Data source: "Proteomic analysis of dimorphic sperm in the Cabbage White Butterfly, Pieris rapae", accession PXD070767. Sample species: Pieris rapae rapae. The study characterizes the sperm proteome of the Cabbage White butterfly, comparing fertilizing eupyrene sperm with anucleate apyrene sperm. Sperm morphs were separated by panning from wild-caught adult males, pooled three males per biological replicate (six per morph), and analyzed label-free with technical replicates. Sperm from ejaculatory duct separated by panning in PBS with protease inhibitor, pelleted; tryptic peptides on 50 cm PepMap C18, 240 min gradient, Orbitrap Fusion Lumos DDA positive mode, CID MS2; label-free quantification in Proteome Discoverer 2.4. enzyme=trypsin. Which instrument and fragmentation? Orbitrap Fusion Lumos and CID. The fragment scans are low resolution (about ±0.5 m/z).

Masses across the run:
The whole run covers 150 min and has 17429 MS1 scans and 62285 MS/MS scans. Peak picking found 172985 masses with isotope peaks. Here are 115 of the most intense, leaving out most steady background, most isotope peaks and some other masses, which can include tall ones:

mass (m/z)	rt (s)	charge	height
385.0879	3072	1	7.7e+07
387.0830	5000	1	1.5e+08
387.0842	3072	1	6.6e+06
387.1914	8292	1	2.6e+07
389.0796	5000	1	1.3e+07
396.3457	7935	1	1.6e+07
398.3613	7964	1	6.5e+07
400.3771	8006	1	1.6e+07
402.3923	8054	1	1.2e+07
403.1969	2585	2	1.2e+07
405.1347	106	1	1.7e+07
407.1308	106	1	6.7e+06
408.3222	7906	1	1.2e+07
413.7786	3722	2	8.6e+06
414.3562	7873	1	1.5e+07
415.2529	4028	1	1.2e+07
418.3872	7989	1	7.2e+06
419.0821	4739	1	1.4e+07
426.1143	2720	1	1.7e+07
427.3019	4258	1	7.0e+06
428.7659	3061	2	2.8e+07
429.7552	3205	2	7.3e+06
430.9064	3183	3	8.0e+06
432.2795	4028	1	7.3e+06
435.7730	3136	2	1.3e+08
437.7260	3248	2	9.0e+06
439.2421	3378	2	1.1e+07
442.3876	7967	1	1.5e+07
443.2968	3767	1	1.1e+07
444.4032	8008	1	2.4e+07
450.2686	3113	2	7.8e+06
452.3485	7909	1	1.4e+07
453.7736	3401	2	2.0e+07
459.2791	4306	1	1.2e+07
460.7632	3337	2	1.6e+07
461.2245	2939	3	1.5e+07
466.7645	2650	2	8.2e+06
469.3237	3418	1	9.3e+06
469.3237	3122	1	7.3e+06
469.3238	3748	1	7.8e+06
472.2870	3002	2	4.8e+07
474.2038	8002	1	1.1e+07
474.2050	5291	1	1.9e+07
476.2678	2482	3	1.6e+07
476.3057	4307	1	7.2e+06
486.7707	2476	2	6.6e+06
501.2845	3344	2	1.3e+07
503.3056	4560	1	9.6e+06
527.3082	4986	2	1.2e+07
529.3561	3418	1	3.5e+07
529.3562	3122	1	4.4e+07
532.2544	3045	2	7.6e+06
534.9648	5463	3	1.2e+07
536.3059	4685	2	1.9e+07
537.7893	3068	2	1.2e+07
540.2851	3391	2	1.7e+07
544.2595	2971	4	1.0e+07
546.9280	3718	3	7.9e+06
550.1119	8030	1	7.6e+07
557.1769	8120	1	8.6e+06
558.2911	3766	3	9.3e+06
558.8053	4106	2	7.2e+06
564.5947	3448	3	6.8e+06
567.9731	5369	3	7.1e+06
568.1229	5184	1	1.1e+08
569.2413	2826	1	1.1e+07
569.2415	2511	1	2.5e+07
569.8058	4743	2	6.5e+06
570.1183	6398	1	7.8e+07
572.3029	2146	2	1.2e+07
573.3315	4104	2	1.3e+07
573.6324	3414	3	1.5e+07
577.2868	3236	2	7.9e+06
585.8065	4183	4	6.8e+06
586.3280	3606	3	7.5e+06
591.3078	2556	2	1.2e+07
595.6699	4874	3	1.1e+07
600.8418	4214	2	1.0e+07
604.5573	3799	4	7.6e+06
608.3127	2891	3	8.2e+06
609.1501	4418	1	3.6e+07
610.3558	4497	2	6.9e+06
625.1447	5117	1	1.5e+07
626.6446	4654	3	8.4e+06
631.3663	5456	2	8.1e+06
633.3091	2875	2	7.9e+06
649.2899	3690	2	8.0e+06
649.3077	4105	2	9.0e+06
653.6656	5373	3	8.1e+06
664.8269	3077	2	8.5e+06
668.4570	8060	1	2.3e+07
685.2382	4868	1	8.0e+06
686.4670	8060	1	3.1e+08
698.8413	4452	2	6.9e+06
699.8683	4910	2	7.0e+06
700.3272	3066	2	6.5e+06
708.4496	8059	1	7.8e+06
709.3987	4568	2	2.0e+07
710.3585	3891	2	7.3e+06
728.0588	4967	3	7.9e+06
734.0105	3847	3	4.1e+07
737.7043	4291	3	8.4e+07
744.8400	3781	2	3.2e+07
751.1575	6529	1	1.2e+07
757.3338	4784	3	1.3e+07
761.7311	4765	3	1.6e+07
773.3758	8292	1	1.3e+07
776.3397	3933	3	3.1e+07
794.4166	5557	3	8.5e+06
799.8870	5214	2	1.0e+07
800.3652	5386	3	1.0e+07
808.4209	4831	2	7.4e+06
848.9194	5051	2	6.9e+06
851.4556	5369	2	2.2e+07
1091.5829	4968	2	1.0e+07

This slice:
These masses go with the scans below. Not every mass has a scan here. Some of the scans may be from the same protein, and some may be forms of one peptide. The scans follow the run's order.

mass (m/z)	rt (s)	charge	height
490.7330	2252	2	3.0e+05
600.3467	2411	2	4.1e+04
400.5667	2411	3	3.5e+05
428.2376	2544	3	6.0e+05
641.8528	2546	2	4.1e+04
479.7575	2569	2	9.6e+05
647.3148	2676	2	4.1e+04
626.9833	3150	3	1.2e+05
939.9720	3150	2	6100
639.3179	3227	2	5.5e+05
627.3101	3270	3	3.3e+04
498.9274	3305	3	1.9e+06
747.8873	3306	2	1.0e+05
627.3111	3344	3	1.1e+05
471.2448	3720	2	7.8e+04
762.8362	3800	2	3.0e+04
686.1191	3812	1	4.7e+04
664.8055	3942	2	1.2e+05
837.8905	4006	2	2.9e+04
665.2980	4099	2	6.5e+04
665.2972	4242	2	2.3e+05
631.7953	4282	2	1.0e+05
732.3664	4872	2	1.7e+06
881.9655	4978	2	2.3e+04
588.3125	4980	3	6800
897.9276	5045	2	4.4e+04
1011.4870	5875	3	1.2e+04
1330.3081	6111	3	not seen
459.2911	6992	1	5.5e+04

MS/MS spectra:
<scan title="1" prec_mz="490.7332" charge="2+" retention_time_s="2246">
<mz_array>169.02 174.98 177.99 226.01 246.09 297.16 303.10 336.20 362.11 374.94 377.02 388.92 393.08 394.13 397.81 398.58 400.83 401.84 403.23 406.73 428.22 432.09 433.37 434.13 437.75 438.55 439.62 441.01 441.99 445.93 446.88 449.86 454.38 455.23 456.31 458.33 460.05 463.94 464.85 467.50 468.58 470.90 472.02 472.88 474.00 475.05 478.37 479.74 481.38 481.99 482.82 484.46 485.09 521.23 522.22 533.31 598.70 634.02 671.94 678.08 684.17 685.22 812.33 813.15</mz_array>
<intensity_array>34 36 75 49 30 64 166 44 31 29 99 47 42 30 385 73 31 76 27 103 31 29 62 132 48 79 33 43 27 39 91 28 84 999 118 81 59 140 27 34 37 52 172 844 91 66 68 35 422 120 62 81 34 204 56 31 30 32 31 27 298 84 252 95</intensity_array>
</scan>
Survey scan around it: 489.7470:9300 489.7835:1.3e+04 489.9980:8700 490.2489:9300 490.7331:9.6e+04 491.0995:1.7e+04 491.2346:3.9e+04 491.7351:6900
Peak assignments:
- 174.98: y1
- 246.09: y2
- 303.10: y3
- 434.13: y4
- 521.23: y5
- 684.17: y6
- 812.33: y7
- 406.73: y7++
- 455.23: y8++
- 169.02: b2
- 297.16: b3
- 460.05: b4
- 397.81: y7-H2O++
- 481.38: p-H2O++
- 522.22: y5 13C
- 685.22: y6 13C
- 813.15: y7 13C
Interpretation: APQYSMGAR
Reliability: 99%
From: Outer dense fiber protein 3B (PMACD_LOCUS16251, A0A821Y6J0, Pieris macdunnoughi)

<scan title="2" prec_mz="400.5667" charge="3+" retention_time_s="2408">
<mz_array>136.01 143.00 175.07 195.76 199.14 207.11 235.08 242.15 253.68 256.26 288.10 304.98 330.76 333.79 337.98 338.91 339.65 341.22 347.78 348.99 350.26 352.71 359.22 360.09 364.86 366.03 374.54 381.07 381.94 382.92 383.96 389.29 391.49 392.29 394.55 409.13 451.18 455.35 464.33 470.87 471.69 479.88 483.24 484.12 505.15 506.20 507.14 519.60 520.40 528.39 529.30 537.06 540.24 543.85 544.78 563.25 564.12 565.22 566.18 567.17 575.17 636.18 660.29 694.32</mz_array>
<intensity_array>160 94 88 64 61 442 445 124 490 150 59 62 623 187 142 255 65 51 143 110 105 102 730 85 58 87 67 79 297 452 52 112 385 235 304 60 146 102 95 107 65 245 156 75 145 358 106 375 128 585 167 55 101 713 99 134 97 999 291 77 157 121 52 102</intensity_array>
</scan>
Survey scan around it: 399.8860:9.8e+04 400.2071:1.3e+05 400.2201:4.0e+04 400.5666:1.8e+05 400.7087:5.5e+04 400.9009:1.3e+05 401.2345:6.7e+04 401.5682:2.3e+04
Peak assignments:
- 175.07: y1
- 409.13: y3
- 506.20: y4
- 253.68: y4++
- 563.25: y5
- 660.29: y6
- 330.76: y6++
- 359.22: y7++
- 479.88: y9++
- 543.85: y10++
- 242.15: b2
- 483.24: b4
- 540.24: b5
- 694.32: b7
- 347.78: b7++
- 394.55: p-H2O+++
- 136.01: immonium Y
- 507.14: y4 13C
Interpretation: IKQLGPGPAYR
Reliability: 99%
From: Outer dense fiber protein 3B (PMACD_LOCUS16251, A0A821Y6J0, Pieris macdunnoughi)

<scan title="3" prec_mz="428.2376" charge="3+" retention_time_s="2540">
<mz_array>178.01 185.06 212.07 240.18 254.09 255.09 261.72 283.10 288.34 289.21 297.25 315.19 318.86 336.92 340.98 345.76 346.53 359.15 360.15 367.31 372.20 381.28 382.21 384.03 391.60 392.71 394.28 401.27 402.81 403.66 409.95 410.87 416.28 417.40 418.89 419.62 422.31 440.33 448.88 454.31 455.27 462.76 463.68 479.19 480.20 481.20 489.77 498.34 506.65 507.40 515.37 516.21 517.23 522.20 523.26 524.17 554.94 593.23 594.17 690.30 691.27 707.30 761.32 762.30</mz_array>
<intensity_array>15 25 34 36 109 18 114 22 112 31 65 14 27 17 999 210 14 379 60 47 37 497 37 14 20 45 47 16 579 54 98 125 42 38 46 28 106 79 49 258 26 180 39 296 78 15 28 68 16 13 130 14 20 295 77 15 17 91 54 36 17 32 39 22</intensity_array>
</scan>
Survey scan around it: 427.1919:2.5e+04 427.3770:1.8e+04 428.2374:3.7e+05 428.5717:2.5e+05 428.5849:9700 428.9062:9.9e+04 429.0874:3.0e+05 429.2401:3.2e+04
Peak assignments:
- 359.15: y3
- 522.20: y4
- 261.72: y4++
- 593.23: y5
- 707.30: y6
- 402.81: y7++
- 515.37: y10++
- 254.09: b2
- 479.19: b5
- 690.30: b7
- 345.76: b7++
- 761.32: b8
- 381.28: b8++
- 462.76: b9++
- 498.34: b10++
- 283.10: a3
- 422.31: p-H2O+++
- 360.15: y3 13C
- 480.20: b5 13C
- 523.26: y4 13C
- 691.27: b7 13C
- 762.30: b8 13C
Interpretation: RPGPAPNAYALR
Reliability: 99%
From: Outer dense fiber protein 3B (PMACD_LOCUS16251, A0A821Y6J0, Pieris macdunnoughi)

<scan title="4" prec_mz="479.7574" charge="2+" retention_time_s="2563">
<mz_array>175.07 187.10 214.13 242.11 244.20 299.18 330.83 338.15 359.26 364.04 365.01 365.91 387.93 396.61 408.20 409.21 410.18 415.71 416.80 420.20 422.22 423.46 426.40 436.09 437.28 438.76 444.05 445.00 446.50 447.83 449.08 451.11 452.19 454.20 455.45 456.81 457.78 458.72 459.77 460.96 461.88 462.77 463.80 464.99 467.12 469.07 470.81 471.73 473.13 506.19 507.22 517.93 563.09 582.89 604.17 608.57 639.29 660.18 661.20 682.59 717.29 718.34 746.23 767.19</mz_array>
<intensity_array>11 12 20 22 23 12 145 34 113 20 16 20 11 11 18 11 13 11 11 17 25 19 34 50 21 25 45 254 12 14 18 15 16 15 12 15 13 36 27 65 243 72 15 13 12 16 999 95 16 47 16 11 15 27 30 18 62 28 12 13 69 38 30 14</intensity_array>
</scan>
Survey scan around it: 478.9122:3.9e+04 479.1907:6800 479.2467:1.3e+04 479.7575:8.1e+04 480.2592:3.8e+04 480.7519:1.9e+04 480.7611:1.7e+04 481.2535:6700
Against scan 2, this peptide measures about 241.18 Da lighter. The peaks in common include that scan's y4, y6, y6++ and y7++. Moved by the same mass: that scan's b4 to 242.11 (b2 here).
Peak assignments:
- 338.15: y2
- 506.19: y4
- 660.18: y6
- 330.83: y6++
- 717.29: y7
- 359.26: y7++
- 242.11: b2
- 436.09: b5-NH3
- 604.17: b7-NH3
- 214.13: a2
- 470.81: p-H2O++
- 507.22: y4 13C
- 661.20: y6 13C
- 718.34: y7 13C
Interpretation: QLGPGPAYR
Reliability: 99%
From: Outer dense fiber protein 3B (PMACD_LOCUS16251, A0A821Y6J0, Pieris macdunnoughi)

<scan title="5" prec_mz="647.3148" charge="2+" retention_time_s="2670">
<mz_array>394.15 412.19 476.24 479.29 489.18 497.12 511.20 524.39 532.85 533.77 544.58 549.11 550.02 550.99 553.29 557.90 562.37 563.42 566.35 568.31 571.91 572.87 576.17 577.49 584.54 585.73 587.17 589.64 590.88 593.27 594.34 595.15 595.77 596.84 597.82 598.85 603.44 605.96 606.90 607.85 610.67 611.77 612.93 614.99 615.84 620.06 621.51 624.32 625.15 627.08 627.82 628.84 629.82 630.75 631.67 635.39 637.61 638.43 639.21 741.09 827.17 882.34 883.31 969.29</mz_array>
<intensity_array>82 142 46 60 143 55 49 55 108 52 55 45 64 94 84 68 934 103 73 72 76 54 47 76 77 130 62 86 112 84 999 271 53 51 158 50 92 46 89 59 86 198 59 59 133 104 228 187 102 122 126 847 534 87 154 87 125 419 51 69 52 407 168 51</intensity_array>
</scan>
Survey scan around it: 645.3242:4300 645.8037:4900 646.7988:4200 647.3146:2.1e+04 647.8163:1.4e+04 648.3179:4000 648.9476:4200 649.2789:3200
Peak assignments:
- 882.34: y8
- 590.88: y12++
- 412.19: b5
- 394.15: b5-H2O
- 562.37: y11++ or b7-H2O
- 638.43: p-H2O++
- 883.31: y8 13C
Interpretation: LGPGSPAYTM(+15.99)GAR
Reliability: 90%
From: Outer dense fiber protein 3B (PMACD_LOCUS16251, A0A821Y6J0, Pieris macdunnoughi)

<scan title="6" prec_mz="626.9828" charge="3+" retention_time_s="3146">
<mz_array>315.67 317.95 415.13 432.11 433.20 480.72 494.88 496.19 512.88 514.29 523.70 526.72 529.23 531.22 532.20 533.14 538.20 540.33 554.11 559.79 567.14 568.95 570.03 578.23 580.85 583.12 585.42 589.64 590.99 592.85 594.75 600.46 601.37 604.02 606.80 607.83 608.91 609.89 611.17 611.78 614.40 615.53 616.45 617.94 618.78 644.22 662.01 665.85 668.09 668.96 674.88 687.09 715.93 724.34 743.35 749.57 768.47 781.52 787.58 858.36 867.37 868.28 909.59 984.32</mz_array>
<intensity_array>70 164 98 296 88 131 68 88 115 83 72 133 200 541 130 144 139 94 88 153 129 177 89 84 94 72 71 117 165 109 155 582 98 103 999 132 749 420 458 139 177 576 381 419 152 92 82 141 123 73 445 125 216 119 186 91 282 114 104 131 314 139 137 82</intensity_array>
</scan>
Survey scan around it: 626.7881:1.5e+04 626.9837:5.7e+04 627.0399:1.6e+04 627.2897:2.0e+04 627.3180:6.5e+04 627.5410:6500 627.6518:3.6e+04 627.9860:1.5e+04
Peak assignments:
- 317.95: y3
- 432.11: y4
- 531.22: y5
- 315.67: y6++
- 743.35: y7
- 480.72: y9++
- 538.20: y10++
- 608.91: y12++
- 533.14: b5
- 568.95: b11++
- 674.88: b13++
- 724.34: b14++
- 781.52: b15++
- 867.37: b17++
- 415.13: y4-NH3
- 644.22: b6-H2O
- 559.79: b11-H2O++
- 433.20: y4 13C
- 532.20: y5 13C
Interpretation: FKGTVEAADGC(+57.02)LVVNGNK
Reliability: 99%
From: Glyceraldehyde-3-phosphate dehydrogenase (PR_GAPDH, A0A2Z5SVU8, Pieris rapae)

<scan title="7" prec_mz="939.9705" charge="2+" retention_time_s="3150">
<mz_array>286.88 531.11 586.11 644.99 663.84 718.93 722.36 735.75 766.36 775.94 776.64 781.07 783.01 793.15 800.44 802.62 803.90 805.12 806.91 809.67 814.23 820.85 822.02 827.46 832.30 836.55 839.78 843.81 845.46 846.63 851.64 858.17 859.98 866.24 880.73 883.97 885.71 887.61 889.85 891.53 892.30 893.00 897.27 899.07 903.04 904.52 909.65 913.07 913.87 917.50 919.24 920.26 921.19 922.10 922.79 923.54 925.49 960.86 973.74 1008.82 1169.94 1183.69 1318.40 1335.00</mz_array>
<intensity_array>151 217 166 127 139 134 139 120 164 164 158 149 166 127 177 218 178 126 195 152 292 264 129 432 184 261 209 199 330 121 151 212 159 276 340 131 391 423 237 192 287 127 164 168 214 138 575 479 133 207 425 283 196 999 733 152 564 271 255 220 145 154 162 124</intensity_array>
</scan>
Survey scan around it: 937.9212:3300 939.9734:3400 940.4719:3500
Peak assignments:
- 531.11: y5
- 866.24: y17++
- 919.24: b9
- 920.26: b9 13C
Interpretation: FKGTVEAADGC(+57.02)LVVNGNK
Reliability: 90%
From: Glyceraldehyde-3-phosphate dehydrogenase (PR_GAPDH, A0A2Z5SVU8, Pieris rapae)

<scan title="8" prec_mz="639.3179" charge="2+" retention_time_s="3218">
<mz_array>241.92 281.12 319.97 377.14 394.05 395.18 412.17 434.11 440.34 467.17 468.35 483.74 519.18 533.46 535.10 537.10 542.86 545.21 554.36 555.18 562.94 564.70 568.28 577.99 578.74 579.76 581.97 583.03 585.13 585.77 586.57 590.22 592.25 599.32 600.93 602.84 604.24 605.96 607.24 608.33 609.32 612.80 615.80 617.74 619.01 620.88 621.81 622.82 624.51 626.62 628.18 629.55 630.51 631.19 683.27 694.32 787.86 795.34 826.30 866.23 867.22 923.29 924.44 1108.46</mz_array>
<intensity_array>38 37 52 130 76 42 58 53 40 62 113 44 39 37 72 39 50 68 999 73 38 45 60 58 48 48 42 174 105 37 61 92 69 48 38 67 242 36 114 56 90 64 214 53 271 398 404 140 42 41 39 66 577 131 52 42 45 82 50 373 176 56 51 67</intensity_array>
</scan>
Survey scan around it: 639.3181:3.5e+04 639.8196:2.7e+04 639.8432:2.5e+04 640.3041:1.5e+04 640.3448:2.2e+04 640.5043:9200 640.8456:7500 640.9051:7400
Compared with scan 5, this peptide measures about 15.99 Da lighter. Recurring here: scan 5's b5. Shifted by that mass, divided by the ion's charge: that scan's y8 to 866.23, y12++ to 583.03.
Peak assignments:
- 866.23: y8
- 554.36: y11++
- 583.03: y12++
- 412.17: b5
- 468.35: y9-H2O++
- 630.51: p-H2O++
- 631.19: p-NH3++
- 867.22: y8 13C
Interpretation: LGPGSPAYTMGAR
Reliability: 90%
From: Outer dense fiber protein 3B (PMACD_LOCUS16251, A0A821Y6J0, Pieris macdunnoughi)

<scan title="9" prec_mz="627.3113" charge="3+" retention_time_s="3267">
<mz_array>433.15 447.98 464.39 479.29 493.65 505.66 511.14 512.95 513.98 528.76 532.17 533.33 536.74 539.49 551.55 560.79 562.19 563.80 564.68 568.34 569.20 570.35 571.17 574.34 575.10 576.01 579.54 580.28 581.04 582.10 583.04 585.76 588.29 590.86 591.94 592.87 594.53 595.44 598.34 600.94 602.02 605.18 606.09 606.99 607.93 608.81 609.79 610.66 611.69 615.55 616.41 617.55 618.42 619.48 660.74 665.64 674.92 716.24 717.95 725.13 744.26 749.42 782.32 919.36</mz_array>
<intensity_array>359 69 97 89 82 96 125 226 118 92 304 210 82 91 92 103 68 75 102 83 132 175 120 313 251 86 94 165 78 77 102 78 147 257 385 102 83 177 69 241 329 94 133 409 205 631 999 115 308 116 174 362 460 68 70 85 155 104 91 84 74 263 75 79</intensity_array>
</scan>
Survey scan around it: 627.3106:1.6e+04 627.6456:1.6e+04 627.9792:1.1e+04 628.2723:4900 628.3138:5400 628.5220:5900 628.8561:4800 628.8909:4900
Peak assignments:
- 433.15: y4
- 532.17: y5
- 744.26: y7
- 574.34: y11++
- 609.79: y12++
- 919.36: b9
Interpretation: FKGTVEAADGC(+57.02)LVVN(+0.98)GNK
Reliability: 40%
Runners-up: FKGTVEAADGC(+57.02)LVVNGN(+0.98)K (5%)
Positional isomers that this scan does not fully resolve.
From: Glyceraldehyde-3-phosphate dehydrogenase (PR_GAPDH, A0A2Z5SVU8, Pieris rapae), if the peptide is right

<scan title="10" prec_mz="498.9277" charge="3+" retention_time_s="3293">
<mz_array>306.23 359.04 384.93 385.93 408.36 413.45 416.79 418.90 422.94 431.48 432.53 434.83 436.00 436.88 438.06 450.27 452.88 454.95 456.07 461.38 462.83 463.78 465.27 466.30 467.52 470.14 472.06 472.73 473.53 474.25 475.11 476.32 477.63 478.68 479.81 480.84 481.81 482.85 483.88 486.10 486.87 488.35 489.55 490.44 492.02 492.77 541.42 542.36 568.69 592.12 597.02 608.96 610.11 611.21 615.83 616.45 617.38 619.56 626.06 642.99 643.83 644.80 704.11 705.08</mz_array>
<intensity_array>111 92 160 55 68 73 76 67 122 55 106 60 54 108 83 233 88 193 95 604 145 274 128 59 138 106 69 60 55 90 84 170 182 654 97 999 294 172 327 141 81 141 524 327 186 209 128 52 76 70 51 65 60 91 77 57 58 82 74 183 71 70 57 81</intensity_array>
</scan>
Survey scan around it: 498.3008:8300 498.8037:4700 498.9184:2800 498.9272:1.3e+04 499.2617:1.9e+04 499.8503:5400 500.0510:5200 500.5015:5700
Peak assignments:
- 474.25: y4
- 611.21: y5
- 463.78: y8++
- 642.99: y12++
- 461.38: y13+++
- 617.38: b12++
- 359.04: y3 or b7++
Interpretation: LPTTVGFPAHDPSR
Reliability: 99%
From: a variant or close relative of Outer dense fiber protein 3B (PMACD_LOCUS16251, A0A821Y6J0, Pieris macdunnoughi)

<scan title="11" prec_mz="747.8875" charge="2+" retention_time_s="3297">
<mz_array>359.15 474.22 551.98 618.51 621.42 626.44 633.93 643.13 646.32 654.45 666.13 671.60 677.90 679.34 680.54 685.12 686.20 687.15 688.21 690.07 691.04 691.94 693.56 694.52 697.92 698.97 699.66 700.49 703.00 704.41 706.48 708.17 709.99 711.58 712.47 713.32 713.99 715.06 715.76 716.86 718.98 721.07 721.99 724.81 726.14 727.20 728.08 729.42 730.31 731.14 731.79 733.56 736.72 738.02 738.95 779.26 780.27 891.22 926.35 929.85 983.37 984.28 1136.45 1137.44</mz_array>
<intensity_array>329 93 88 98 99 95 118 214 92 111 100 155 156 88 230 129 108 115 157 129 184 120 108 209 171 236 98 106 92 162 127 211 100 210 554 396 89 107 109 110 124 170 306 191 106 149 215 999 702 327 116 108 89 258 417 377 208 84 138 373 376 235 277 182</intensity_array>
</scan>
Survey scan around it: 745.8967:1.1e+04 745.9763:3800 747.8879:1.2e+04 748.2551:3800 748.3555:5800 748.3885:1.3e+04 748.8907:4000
Peak assignments:
- 359.15: y3
- 474.22: y4
- 779.26: y7
- 926.35: y8
- 983.37: y9
- 1136.45: b11
- 738.95: p-H2O++
- 780.27: y7 13C
- 984.28: y9 13C
- 1137.44: b11 13C
Interpretation: LPTTVGFPAHDPSR
Reliability: 99%
From: a variant or close relative of Outer dense fiber protein 3B (PMACD_LOCUS16251, A0A821Y6J0, Pieris macdunnoughi)

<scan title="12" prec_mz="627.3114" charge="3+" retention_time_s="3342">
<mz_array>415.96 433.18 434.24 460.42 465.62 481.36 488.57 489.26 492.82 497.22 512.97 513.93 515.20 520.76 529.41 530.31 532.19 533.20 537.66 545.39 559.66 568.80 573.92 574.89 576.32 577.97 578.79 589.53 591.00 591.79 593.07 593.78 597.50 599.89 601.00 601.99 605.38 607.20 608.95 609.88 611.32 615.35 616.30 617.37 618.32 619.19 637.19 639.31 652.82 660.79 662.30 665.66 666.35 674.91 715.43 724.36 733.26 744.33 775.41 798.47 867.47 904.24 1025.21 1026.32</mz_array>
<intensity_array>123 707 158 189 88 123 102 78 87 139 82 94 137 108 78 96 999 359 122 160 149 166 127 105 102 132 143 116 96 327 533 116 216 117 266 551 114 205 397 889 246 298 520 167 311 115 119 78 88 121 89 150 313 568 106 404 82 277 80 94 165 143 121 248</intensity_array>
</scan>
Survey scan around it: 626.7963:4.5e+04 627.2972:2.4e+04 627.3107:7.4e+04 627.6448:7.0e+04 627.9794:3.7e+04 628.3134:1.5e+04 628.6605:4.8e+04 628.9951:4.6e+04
Peak assignments:
- 433.18: y4
- 532.19: y5
- 744.33: y7
- 904.24: y8
- 481.36: y9++
- 609.88: y12++
- 662.30: b6
- 733.26: b7
- 460.42: b9++
- 488.57: b10++
- 568.80: b11++
- 674.91: b13++
- 616.30: b12-H2O++
- 515.20: b5-H2O or y5-NH3
Interpretation: FKGTVEAADGC(+57.02)LVVN(+0.98)GNK
Reliability: 75%
Runners-up: FKGTVEAADGC(+57.02)LVVNGN(+0.98)K (20%)
Positional isomers that this scan does not fully resolve.
From: Glyceraldehyde-3-phosphate dehydrogenase (PR_GAPDH, A0A2Z5SVU8, Pieris rapae)

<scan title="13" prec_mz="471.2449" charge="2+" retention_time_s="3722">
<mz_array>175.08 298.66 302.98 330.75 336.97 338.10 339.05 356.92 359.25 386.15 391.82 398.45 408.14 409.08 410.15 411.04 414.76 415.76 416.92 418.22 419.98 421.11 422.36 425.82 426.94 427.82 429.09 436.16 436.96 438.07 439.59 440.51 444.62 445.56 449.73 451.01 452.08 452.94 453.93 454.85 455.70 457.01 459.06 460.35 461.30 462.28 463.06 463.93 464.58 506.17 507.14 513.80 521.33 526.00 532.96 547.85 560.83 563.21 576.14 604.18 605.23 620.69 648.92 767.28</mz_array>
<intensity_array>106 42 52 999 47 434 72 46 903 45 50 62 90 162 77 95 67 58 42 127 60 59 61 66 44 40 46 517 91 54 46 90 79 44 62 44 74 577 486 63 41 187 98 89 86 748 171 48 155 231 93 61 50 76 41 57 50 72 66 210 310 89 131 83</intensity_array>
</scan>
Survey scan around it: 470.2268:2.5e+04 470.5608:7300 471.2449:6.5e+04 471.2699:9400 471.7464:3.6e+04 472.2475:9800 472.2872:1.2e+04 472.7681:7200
Compared with scan 4, the neutral mass is about 17.03 Da lighter. The peaks in common include scan 4's y2, y4, y6++ and y7++.
Peak assignments:
- 175.08: y1
- 338.10: y2
- 409.08: y3
- 506.17: y4
- 563.21: y5
- 330.75: y6++
- 359.25: y7++
- 436.16: b5
- 604.18: b7
- 767.28: b8
- 418.22: b5-H2O
- 408.14: a5
- 462.28: p-H2O++
- 507.14: y4 13C
Interpretation: (-17.03)-QLGPGPAYR
Reliability: 99%
From: Outer dense fiber protein 3B (PMACD_LOCUS16251, A0A821Y6J0, Pieris macdunnoughi)

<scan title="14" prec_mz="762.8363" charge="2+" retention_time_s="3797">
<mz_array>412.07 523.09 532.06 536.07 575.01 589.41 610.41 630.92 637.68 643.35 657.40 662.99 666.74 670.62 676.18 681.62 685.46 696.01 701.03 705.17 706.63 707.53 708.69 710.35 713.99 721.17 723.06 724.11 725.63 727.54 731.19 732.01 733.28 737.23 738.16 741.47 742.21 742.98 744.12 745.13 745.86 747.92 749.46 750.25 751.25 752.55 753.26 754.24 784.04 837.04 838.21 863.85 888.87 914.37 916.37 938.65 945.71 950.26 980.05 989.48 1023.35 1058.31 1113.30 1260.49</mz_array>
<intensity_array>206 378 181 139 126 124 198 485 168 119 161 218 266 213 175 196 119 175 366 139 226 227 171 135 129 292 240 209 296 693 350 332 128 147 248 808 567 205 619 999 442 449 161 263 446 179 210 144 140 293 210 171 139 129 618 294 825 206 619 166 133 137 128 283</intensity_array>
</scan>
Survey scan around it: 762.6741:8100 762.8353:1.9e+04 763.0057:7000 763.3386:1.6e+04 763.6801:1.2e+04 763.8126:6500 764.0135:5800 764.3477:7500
Peak assignments:
- 523.09: y4
- 723.06: y6
- 837.04: y7
- 950.26: y8
- 1113.30: y9
- 1260.49: y10
- 630.92: y10++
- 412.07: b3
- 575.01: b4
- 705.17: y6-H2O
Interpretation: TYFYLNEASC(+57.02)EK
Reliability: 90%
From: Proline dehydrogenase (PIBRA_LOCUS5000, A0A9P0X9P0, Pieris brassicae)

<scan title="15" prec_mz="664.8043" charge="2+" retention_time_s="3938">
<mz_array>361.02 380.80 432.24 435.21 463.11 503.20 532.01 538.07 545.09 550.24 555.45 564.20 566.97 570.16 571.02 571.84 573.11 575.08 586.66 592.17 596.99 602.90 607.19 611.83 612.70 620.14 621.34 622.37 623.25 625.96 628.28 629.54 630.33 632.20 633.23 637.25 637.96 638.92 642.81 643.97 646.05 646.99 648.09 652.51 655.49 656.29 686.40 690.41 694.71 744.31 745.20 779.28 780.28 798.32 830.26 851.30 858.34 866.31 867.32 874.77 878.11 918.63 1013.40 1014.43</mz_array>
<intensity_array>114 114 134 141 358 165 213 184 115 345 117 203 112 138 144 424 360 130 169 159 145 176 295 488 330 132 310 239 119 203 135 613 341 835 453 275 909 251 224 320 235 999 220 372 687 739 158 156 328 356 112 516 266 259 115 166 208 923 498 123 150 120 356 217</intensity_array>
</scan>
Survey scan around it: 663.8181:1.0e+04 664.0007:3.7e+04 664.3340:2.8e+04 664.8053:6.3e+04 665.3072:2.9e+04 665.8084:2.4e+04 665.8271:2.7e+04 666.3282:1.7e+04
Peak assignments:
- 575.08: y6
- 632.20: y7
- 779.28: y8
- 866.31: y9
- 1013.40: y10
- 621.34: y12++
- 463.11: b4
- 550.24: b5
- 435.21: a4
- 655.49: p-H2O++
- 633.23: y7 13C
- 780.28: y8 13C
- 867.32: y9 13C
- 1014.43: y10 13C
Interpretation: SPMFSFGTNGGAR
Reliability: 99%
From: Outer dense fiber protein 3B (PMACD_LOCUS16251, A0A821Y6J0, Pieris macdunnoughi)

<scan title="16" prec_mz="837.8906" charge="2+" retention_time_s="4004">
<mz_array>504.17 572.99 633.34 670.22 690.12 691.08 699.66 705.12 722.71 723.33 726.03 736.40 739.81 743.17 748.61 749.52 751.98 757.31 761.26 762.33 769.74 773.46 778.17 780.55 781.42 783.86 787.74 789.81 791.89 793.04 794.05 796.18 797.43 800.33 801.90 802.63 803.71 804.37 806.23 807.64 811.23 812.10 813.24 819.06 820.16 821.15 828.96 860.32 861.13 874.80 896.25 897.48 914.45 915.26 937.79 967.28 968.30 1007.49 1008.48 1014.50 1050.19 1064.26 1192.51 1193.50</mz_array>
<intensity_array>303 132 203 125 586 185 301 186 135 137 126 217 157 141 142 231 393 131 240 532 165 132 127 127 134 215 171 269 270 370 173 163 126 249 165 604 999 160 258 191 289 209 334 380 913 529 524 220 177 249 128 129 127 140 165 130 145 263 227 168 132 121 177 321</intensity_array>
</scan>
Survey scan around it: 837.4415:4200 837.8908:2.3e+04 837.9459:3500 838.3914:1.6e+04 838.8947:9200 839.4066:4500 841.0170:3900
Peak assignments:
- 504.17: y4
- 633.34: y5
- 690.12: y6
- 761.26: y7
- 860.32: y8
- 1007.49: y9
- 1192.51: y11
- 751.98: y13++
- 802.63: y14++
- 914.45: b8
- 828.96: p-H2O++
- 691.08: y6 13C
Interpretation: ATFYGQFVAGEDQNK
Reliability: 99%
From: Proline dehydrogenase (PIBRA_LOCUS5000, A0A9P0X9P0, Pieris brassicae)

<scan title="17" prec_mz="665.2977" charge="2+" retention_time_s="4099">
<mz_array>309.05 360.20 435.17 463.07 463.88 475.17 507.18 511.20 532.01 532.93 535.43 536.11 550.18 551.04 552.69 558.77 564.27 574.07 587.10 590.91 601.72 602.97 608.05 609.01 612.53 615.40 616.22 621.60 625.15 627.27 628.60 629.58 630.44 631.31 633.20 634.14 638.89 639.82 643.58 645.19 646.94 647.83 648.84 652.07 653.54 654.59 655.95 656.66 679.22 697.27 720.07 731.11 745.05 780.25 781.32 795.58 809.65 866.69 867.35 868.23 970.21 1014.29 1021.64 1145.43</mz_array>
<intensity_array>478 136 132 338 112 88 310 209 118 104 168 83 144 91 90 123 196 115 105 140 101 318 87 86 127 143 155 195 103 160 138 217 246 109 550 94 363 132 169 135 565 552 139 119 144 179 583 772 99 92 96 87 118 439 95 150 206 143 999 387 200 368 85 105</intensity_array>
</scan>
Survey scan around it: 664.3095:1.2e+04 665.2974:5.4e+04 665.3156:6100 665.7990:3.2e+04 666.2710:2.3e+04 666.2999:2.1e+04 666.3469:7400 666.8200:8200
Peak assignments:
- 360.20: y4
- 475.17: y5
- 633.20: y7
- 780.25: y8
- 867.35: y9
- 1014.29: y10
- 1145.43: y11
- 463.07: b4
- 550.18: b5
- 697.27: b6
- 970.21: b9
- 679.22: b6-H2O
- 435.17: a4
- 656.66: p-H2O++
- 463.88: b4 13C
- 634.14: y7 13C
- 781.32: y8 13C
- 868.23: y9 13C
Interpretation: SPMFSFGTN(+0.98)GGAR
Reliability: 99%
From: Outer dense fiber protein 3B (PMACD_LOCUS16251, A0A821Y6J0, Pieris macdunnoughi)

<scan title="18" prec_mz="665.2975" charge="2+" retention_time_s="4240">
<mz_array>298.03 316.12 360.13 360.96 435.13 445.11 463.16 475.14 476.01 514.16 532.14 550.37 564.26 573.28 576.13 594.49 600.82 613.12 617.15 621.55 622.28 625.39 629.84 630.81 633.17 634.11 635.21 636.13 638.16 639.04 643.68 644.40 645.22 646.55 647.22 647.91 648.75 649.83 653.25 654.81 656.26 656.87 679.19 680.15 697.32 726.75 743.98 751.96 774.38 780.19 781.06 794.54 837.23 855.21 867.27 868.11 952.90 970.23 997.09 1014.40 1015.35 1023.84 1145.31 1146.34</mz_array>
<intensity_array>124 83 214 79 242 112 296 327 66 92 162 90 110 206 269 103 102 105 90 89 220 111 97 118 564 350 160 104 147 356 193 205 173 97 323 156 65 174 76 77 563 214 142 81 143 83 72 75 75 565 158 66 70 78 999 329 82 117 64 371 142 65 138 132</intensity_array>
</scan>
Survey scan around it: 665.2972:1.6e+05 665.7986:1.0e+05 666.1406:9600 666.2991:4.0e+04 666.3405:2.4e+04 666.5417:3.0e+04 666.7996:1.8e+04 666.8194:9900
The same precursor as scan 17, but 2 min later. Shared peaks include scan 17's b9, y4, y5, y7, y8, y9, y10 and y11.
Peak assignments:
- 360.13: y4
- 475.14: y5
- 576.13: y6
- 633.17: y7
- 780.19: y8
- 867.27: y9
- 1014.40: y10
- 1145.31: y11
- 573.28: y11++
- 316.12: b3
- 463.16: b4
- 697.32: b6
- 855.21: b8
- 970.23: b9
- 298.03: b3-H2O
- 445.11: b4-H2O
- 532.14: b5-H2O
- 679.19: b6-H2O
- 837.23: b8-H2O
- 435.13: a4
- 656.26: p-H2O++
- 476.01: y5 13C
- 680.15: b6-H2O 13C
- 781.06: y8 13C
- 868.11: y9 13C
- 1015.35: y10 13C
Interpretation: SPMFSFGTN(+0.98)GGAR
Reliability: 99%
From: Outer dense fiber protein 3B (PMACD_LOCUS16251, A0A821Y6J0, Pieris macdunnoughi)

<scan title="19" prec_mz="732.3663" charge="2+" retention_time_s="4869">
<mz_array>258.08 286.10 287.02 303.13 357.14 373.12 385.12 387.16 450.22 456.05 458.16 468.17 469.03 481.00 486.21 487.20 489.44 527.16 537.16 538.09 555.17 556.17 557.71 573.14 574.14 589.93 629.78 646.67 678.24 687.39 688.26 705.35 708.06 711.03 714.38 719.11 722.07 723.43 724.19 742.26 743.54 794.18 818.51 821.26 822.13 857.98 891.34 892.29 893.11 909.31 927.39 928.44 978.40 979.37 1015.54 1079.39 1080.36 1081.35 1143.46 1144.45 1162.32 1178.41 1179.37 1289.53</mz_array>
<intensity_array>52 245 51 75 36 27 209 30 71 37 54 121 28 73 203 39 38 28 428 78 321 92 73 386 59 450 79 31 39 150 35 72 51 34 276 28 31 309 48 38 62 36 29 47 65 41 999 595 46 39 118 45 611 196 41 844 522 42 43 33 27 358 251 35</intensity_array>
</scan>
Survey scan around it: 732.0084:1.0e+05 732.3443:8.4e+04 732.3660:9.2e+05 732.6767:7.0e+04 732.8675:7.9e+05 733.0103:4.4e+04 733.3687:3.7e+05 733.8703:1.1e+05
Peak assignments:
- 303.13: y3
- 450.22: y4
- 537.16: y5
- 891.34: y8
- 978.40: y9
- 1079.39: y10
- 1178.41: y11
- 589.93: y11++
- 286.10: b3
- 385.12: b4
- 486.21: b5
- 573.14: b6
- 927.39: b9
- 1289.53: b13
- 705.35: y6-H2O
- 468.17: b5-H2O
- 555.17: b6-H2O
- 909.31: b9-H2O
- 1143.46: b11-H2O
- 258.08: a3
- 357.14: a4
- 458.16: a5
- 723.43: p-H2O++
- 469.03: b5-H2O 13C
- 487.20: b5 13C
- 538.09: y5 13C
- 556.17: b6-H2O 13C
- 574.14: b6 13C
- 892.29: y8 13C
- 928.44: b9 13C
- 979.37: y9 13C
- 1080.36: y10 13C
- 1144.45: b11-H2O 13C
- 1179.37: y11 13C
Interpretation: DGIVTSPAWSFGAR
Reliability: 99%
From: a variant or close relative of Outer dense fiber protein 3B (PMACD_LOCUS16251, A0A821Y6J0, Pieris macdunnoughi)

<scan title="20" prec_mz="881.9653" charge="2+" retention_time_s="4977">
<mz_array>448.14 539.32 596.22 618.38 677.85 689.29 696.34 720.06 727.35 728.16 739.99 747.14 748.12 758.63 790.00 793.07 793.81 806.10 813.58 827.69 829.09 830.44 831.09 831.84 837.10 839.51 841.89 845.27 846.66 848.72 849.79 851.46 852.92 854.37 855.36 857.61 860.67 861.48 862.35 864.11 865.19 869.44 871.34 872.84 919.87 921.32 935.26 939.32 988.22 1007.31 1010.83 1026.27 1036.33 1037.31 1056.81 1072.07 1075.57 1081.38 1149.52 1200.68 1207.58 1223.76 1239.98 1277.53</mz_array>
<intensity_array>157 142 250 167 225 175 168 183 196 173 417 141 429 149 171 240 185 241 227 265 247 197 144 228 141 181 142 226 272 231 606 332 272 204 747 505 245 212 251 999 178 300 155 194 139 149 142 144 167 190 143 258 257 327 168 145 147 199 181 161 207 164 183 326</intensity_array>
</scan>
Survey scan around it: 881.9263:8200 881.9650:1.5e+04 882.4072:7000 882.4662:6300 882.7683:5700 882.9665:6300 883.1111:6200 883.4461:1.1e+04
Peak assignments:
- 448.14: y4
- 618.38: y6
- 806.10: y8
- 935.26: y9
- 1036.33: y10
- 1149.52: y11
- 1277.53: y13
- 727.35: b8
- 596.22: b7-H2O
- 939.32: b10-H2O
- 1026.27: b11-H2O
- 872.84: p-H2O++
Interpretation: SIDAVAGITESTGLMAVK
Reliability: 90%
From: Proline dehydrogenase (PIBRA_LOCUS5000, A0A9P0X9P0, Pieris brassicae)

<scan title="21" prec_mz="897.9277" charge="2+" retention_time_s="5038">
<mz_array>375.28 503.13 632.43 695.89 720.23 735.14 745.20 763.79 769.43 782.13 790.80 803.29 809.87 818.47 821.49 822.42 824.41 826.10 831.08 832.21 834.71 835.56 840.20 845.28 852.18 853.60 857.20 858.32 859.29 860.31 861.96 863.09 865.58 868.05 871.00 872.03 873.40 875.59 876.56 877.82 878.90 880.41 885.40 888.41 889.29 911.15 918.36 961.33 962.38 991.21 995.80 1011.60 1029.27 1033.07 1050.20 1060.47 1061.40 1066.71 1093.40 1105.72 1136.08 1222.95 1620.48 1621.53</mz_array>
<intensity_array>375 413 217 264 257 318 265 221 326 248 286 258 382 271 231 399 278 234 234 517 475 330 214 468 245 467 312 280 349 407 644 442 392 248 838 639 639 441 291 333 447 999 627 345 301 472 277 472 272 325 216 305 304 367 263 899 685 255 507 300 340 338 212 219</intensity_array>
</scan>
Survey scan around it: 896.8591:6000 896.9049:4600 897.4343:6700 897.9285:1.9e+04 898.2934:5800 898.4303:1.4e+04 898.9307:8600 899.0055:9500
Peak assignments:
- 375.28: y3
- 503.13: y4
- 632.43: y5
- 745.20: y6
- 860.31: y7
- 961.33: y8
- 1060.47: y9
- 790.80: y13++
- 735.14: b6
- 1050.20: b9
- 1620.48: b14
- 918.36: b8-NH3
- 962.38: y8 13C
- 1061.40: y9 13C
- 1621.53: b14 13C
Interpretation: NTYNEIVTDLEQAER
Reliability: 99%
From: Proline dehydrogenase (PIBRA_LOCUS5000, A0A9P0X9P0, Pieris brassicae)

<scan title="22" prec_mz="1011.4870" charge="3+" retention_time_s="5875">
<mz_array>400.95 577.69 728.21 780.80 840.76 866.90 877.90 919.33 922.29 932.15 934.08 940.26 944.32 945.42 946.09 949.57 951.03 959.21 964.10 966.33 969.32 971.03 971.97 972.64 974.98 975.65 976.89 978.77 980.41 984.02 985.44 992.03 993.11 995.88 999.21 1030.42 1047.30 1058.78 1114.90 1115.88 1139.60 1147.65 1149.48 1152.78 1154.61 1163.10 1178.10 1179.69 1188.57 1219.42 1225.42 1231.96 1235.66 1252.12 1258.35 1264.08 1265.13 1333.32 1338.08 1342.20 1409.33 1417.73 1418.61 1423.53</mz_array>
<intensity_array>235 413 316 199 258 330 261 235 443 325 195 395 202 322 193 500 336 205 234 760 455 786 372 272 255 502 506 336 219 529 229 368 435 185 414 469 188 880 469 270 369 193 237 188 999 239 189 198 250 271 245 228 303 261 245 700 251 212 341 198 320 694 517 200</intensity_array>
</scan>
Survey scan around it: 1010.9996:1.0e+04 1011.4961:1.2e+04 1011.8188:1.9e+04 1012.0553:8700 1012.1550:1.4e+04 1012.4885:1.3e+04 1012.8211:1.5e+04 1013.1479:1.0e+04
Peak assignments:
- 944.32: y9
- 1154.61: y11
- 1030.42: y18++
- 1058.78: y19++
- 1114.90: y20++
- 1235.66: y22++
- 1264.08: y23++
- 1338.08: y24++
- 1417.73: y25++
- 978.77: y26+++
- 866.90: b15++
- 940.26: b16++
Interpretation: VVC(+57.02)FGQLLGMC(+57.02)DHITFPLGQAGYSAYK
Reliability: 90%
From: Proline dehydrogenase (PIBRA_LOCUS5000, A0A9P0X9P0, Pieris brassicae)

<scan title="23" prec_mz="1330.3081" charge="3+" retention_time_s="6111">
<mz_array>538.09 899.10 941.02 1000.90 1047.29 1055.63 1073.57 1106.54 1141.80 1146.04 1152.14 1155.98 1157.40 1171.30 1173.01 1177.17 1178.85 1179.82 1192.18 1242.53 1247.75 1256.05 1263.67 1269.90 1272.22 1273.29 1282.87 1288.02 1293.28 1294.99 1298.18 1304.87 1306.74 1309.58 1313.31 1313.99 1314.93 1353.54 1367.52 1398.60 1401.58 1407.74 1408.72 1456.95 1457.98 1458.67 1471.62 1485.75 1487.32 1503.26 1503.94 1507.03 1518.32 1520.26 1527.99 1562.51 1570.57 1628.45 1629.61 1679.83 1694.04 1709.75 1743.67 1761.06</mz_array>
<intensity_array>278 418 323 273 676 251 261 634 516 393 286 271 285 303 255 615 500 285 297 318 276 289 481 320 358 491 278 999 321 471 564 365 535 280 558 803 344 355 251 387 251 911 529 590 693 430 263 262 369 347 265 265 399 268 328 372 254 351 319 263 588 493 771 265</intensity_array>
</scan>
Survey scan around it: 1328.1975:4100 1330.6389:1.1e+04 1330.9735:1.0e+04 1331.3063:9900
Peak assignments:
- 1106.54: y10
- 1047.29: y20++
- 1256.05: y24++
- 1313.99: y25++
- 1407.74: y27++
- 1507.03: y29++
- 1628.45: y31++
- 1743.67: y33++
- 1570.57: y30++ or b31++
Interpretation: GILGYTEDQVVSTDFVGDSHSSIFDAAAGISLNDNFVK
Reliability: 90%
From: Glyceraldehyde-3-phosphate dehydrogenase (PR_GAPDH, A0A2Z5SVU8, Pieris rapae)

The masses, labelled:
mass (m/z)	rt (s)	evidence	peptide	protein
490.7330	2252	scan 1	APQYSMGAR	Outer dense fiber protein 3B (A0A821Y6J0)
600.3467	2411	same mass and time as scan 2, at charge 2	IKQLGPGPAYR	Outer dense fiber protein 3B (A0A821Y6J0)
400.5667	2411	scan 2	IKQLGPGPAYR	Outer dense fiber protein 3B (A0A821Y6J0)
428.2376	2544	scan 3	RPGPAPNAYALR	Outer dense fiber protein 3B (A0A821Y6J0)
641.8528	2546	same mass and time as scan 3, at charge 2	RPGPAPNAYALR	Outer dense fiber protein 3B (A0A821Y6J0)
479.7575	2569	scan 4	QLGPGPAYR	Outer dense fiber protein 3B (A0A821Y6J0)
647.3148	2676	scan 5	LGPGSPAYTM(+15.99)GAR	Outer dense fiber protein 3B (A0A821Y6J0)
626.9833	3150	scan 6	FKGTVEAADGC(+57.02)LVVNGNK	Glyceraldehyde-3-phosphate dehydrogenase (A0A2Z5SVU8)
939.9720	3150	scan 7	FKGTVEAADGC(+57.02)LVVNGNK	Glyceraldehyde-3-phosphate dehydrogenase (A0A2Z5SVU8)
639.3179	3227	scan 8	LGPGSPAYTMGAR	Outer dense fiber protein 3B (A0A821Y6J0)
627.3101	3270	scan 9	FKGTVEAADGC(+57.02)LVVN(+0.98)GNK (only a guess)	Glyceraldehyde-3-phosphate dehydrogenase (A0A2Z5SVU8), if the peptide is right
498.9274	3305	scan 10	LPTTVGFPAHDPSR	a variant or close relative of Outer dense fiber protein 3B (A0A821Y6J0)
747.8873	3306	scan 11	LPTTVGFPAHDPSR	a variant or close relative of Outer dense fiber protein 3B (A0A821Y6J0)
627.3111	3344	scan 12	FKGTVEAADGC(+57.02)LVVN(+0.98)GNK (site uncertain)	Glyceraldehyde-3-phosphate dehydrogenase (A0A2Z5SVU8)
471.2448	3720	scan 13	(-17.03)-QLGPGPAYR	Outer dense fiber protein 3B (A0A821Y6J0)
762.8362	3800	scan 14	TYFYLNEASC(+57.02)EK	Proline dehydrogenase (A0A9P0X9P0)
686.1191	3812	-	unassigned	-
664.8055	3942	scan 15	SPMFSFGTNGGAR	Outer dense fiber protein 3B (A0A821Y6J0)
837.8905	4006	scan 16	ATFYGQFVAGEDQNK	Proline dehydrogenase (A0A9P0X9P0)
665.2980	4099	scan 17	SPMFSFGTN(+0.98)GGAR	Outer dense fiber protein 3B (A0A821Y6J0)
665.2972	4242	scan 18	SPMFSFGTN(+0.98)GGAR	Outer dense fiber protein 3B (A0A821Y6J0)
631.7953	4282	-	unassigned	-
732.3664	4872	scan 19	DGIVTSPAWSFGAR	a variant or close relative of Outer dense fiber protein 3B (A0A821Y6J0)
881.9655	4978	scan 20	SIDAVAGITESTGLMAVK	Proline dehydrogenase (A0A9P0X9P0)
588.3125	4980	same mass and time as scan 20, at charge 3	SIDAVAGITESTGLMAVK	Proline dehydrogenase (A0A9P0X9P0)
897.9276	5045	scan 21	NTYNEIVTDLEQAER	Proline dehydrogenase (A0A9P0X9P0)
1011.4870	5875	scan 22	VVC(+57.02)FGQLLGMC(+57.02)DHITFPLGQAGYSAYK	Proline dehydrogenase (A0A9P0X9P0)
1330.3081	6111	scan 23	GILGYTEDQVVSTDFVGDSHSSIFDAAAGISLNDNFVK	Glyceraldehyde-3-phosphate dehydrogenase (A0A2Z5SVU8)
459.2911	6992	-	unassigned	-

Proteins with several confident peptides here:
- Scans 1, 2, 3, 4, 5, 8, 10, 11, 13, 15, 17, 18 and 19: 8 peptides of Outer dense fiber protein 3B (PMACD_LOCUS16251, A0A821Y6J0, Pieris macdunnoughi) or of its close relatives.
- Scans 6, 7, 12 and 23: 2 peptides of Glyceraldehyde-3-phosphate dehydrogenase (PR_GAPDH, A0A2Z5SVU8, Pieris rapae). These scans cover residues 53-70 and 269-306 of its 332 residues. Scan 9 may belong here too.
- Scans 14, 16, 20, 21 and 22: 5 peptides of Proline dehydrogenase (PIBRA_LOCUS5000, A0A9P0X9P0, Pieris brassicae). These scans cover residues 88-102, 174-185, 193-210, 388-402 and 493-519 of its 578 residues.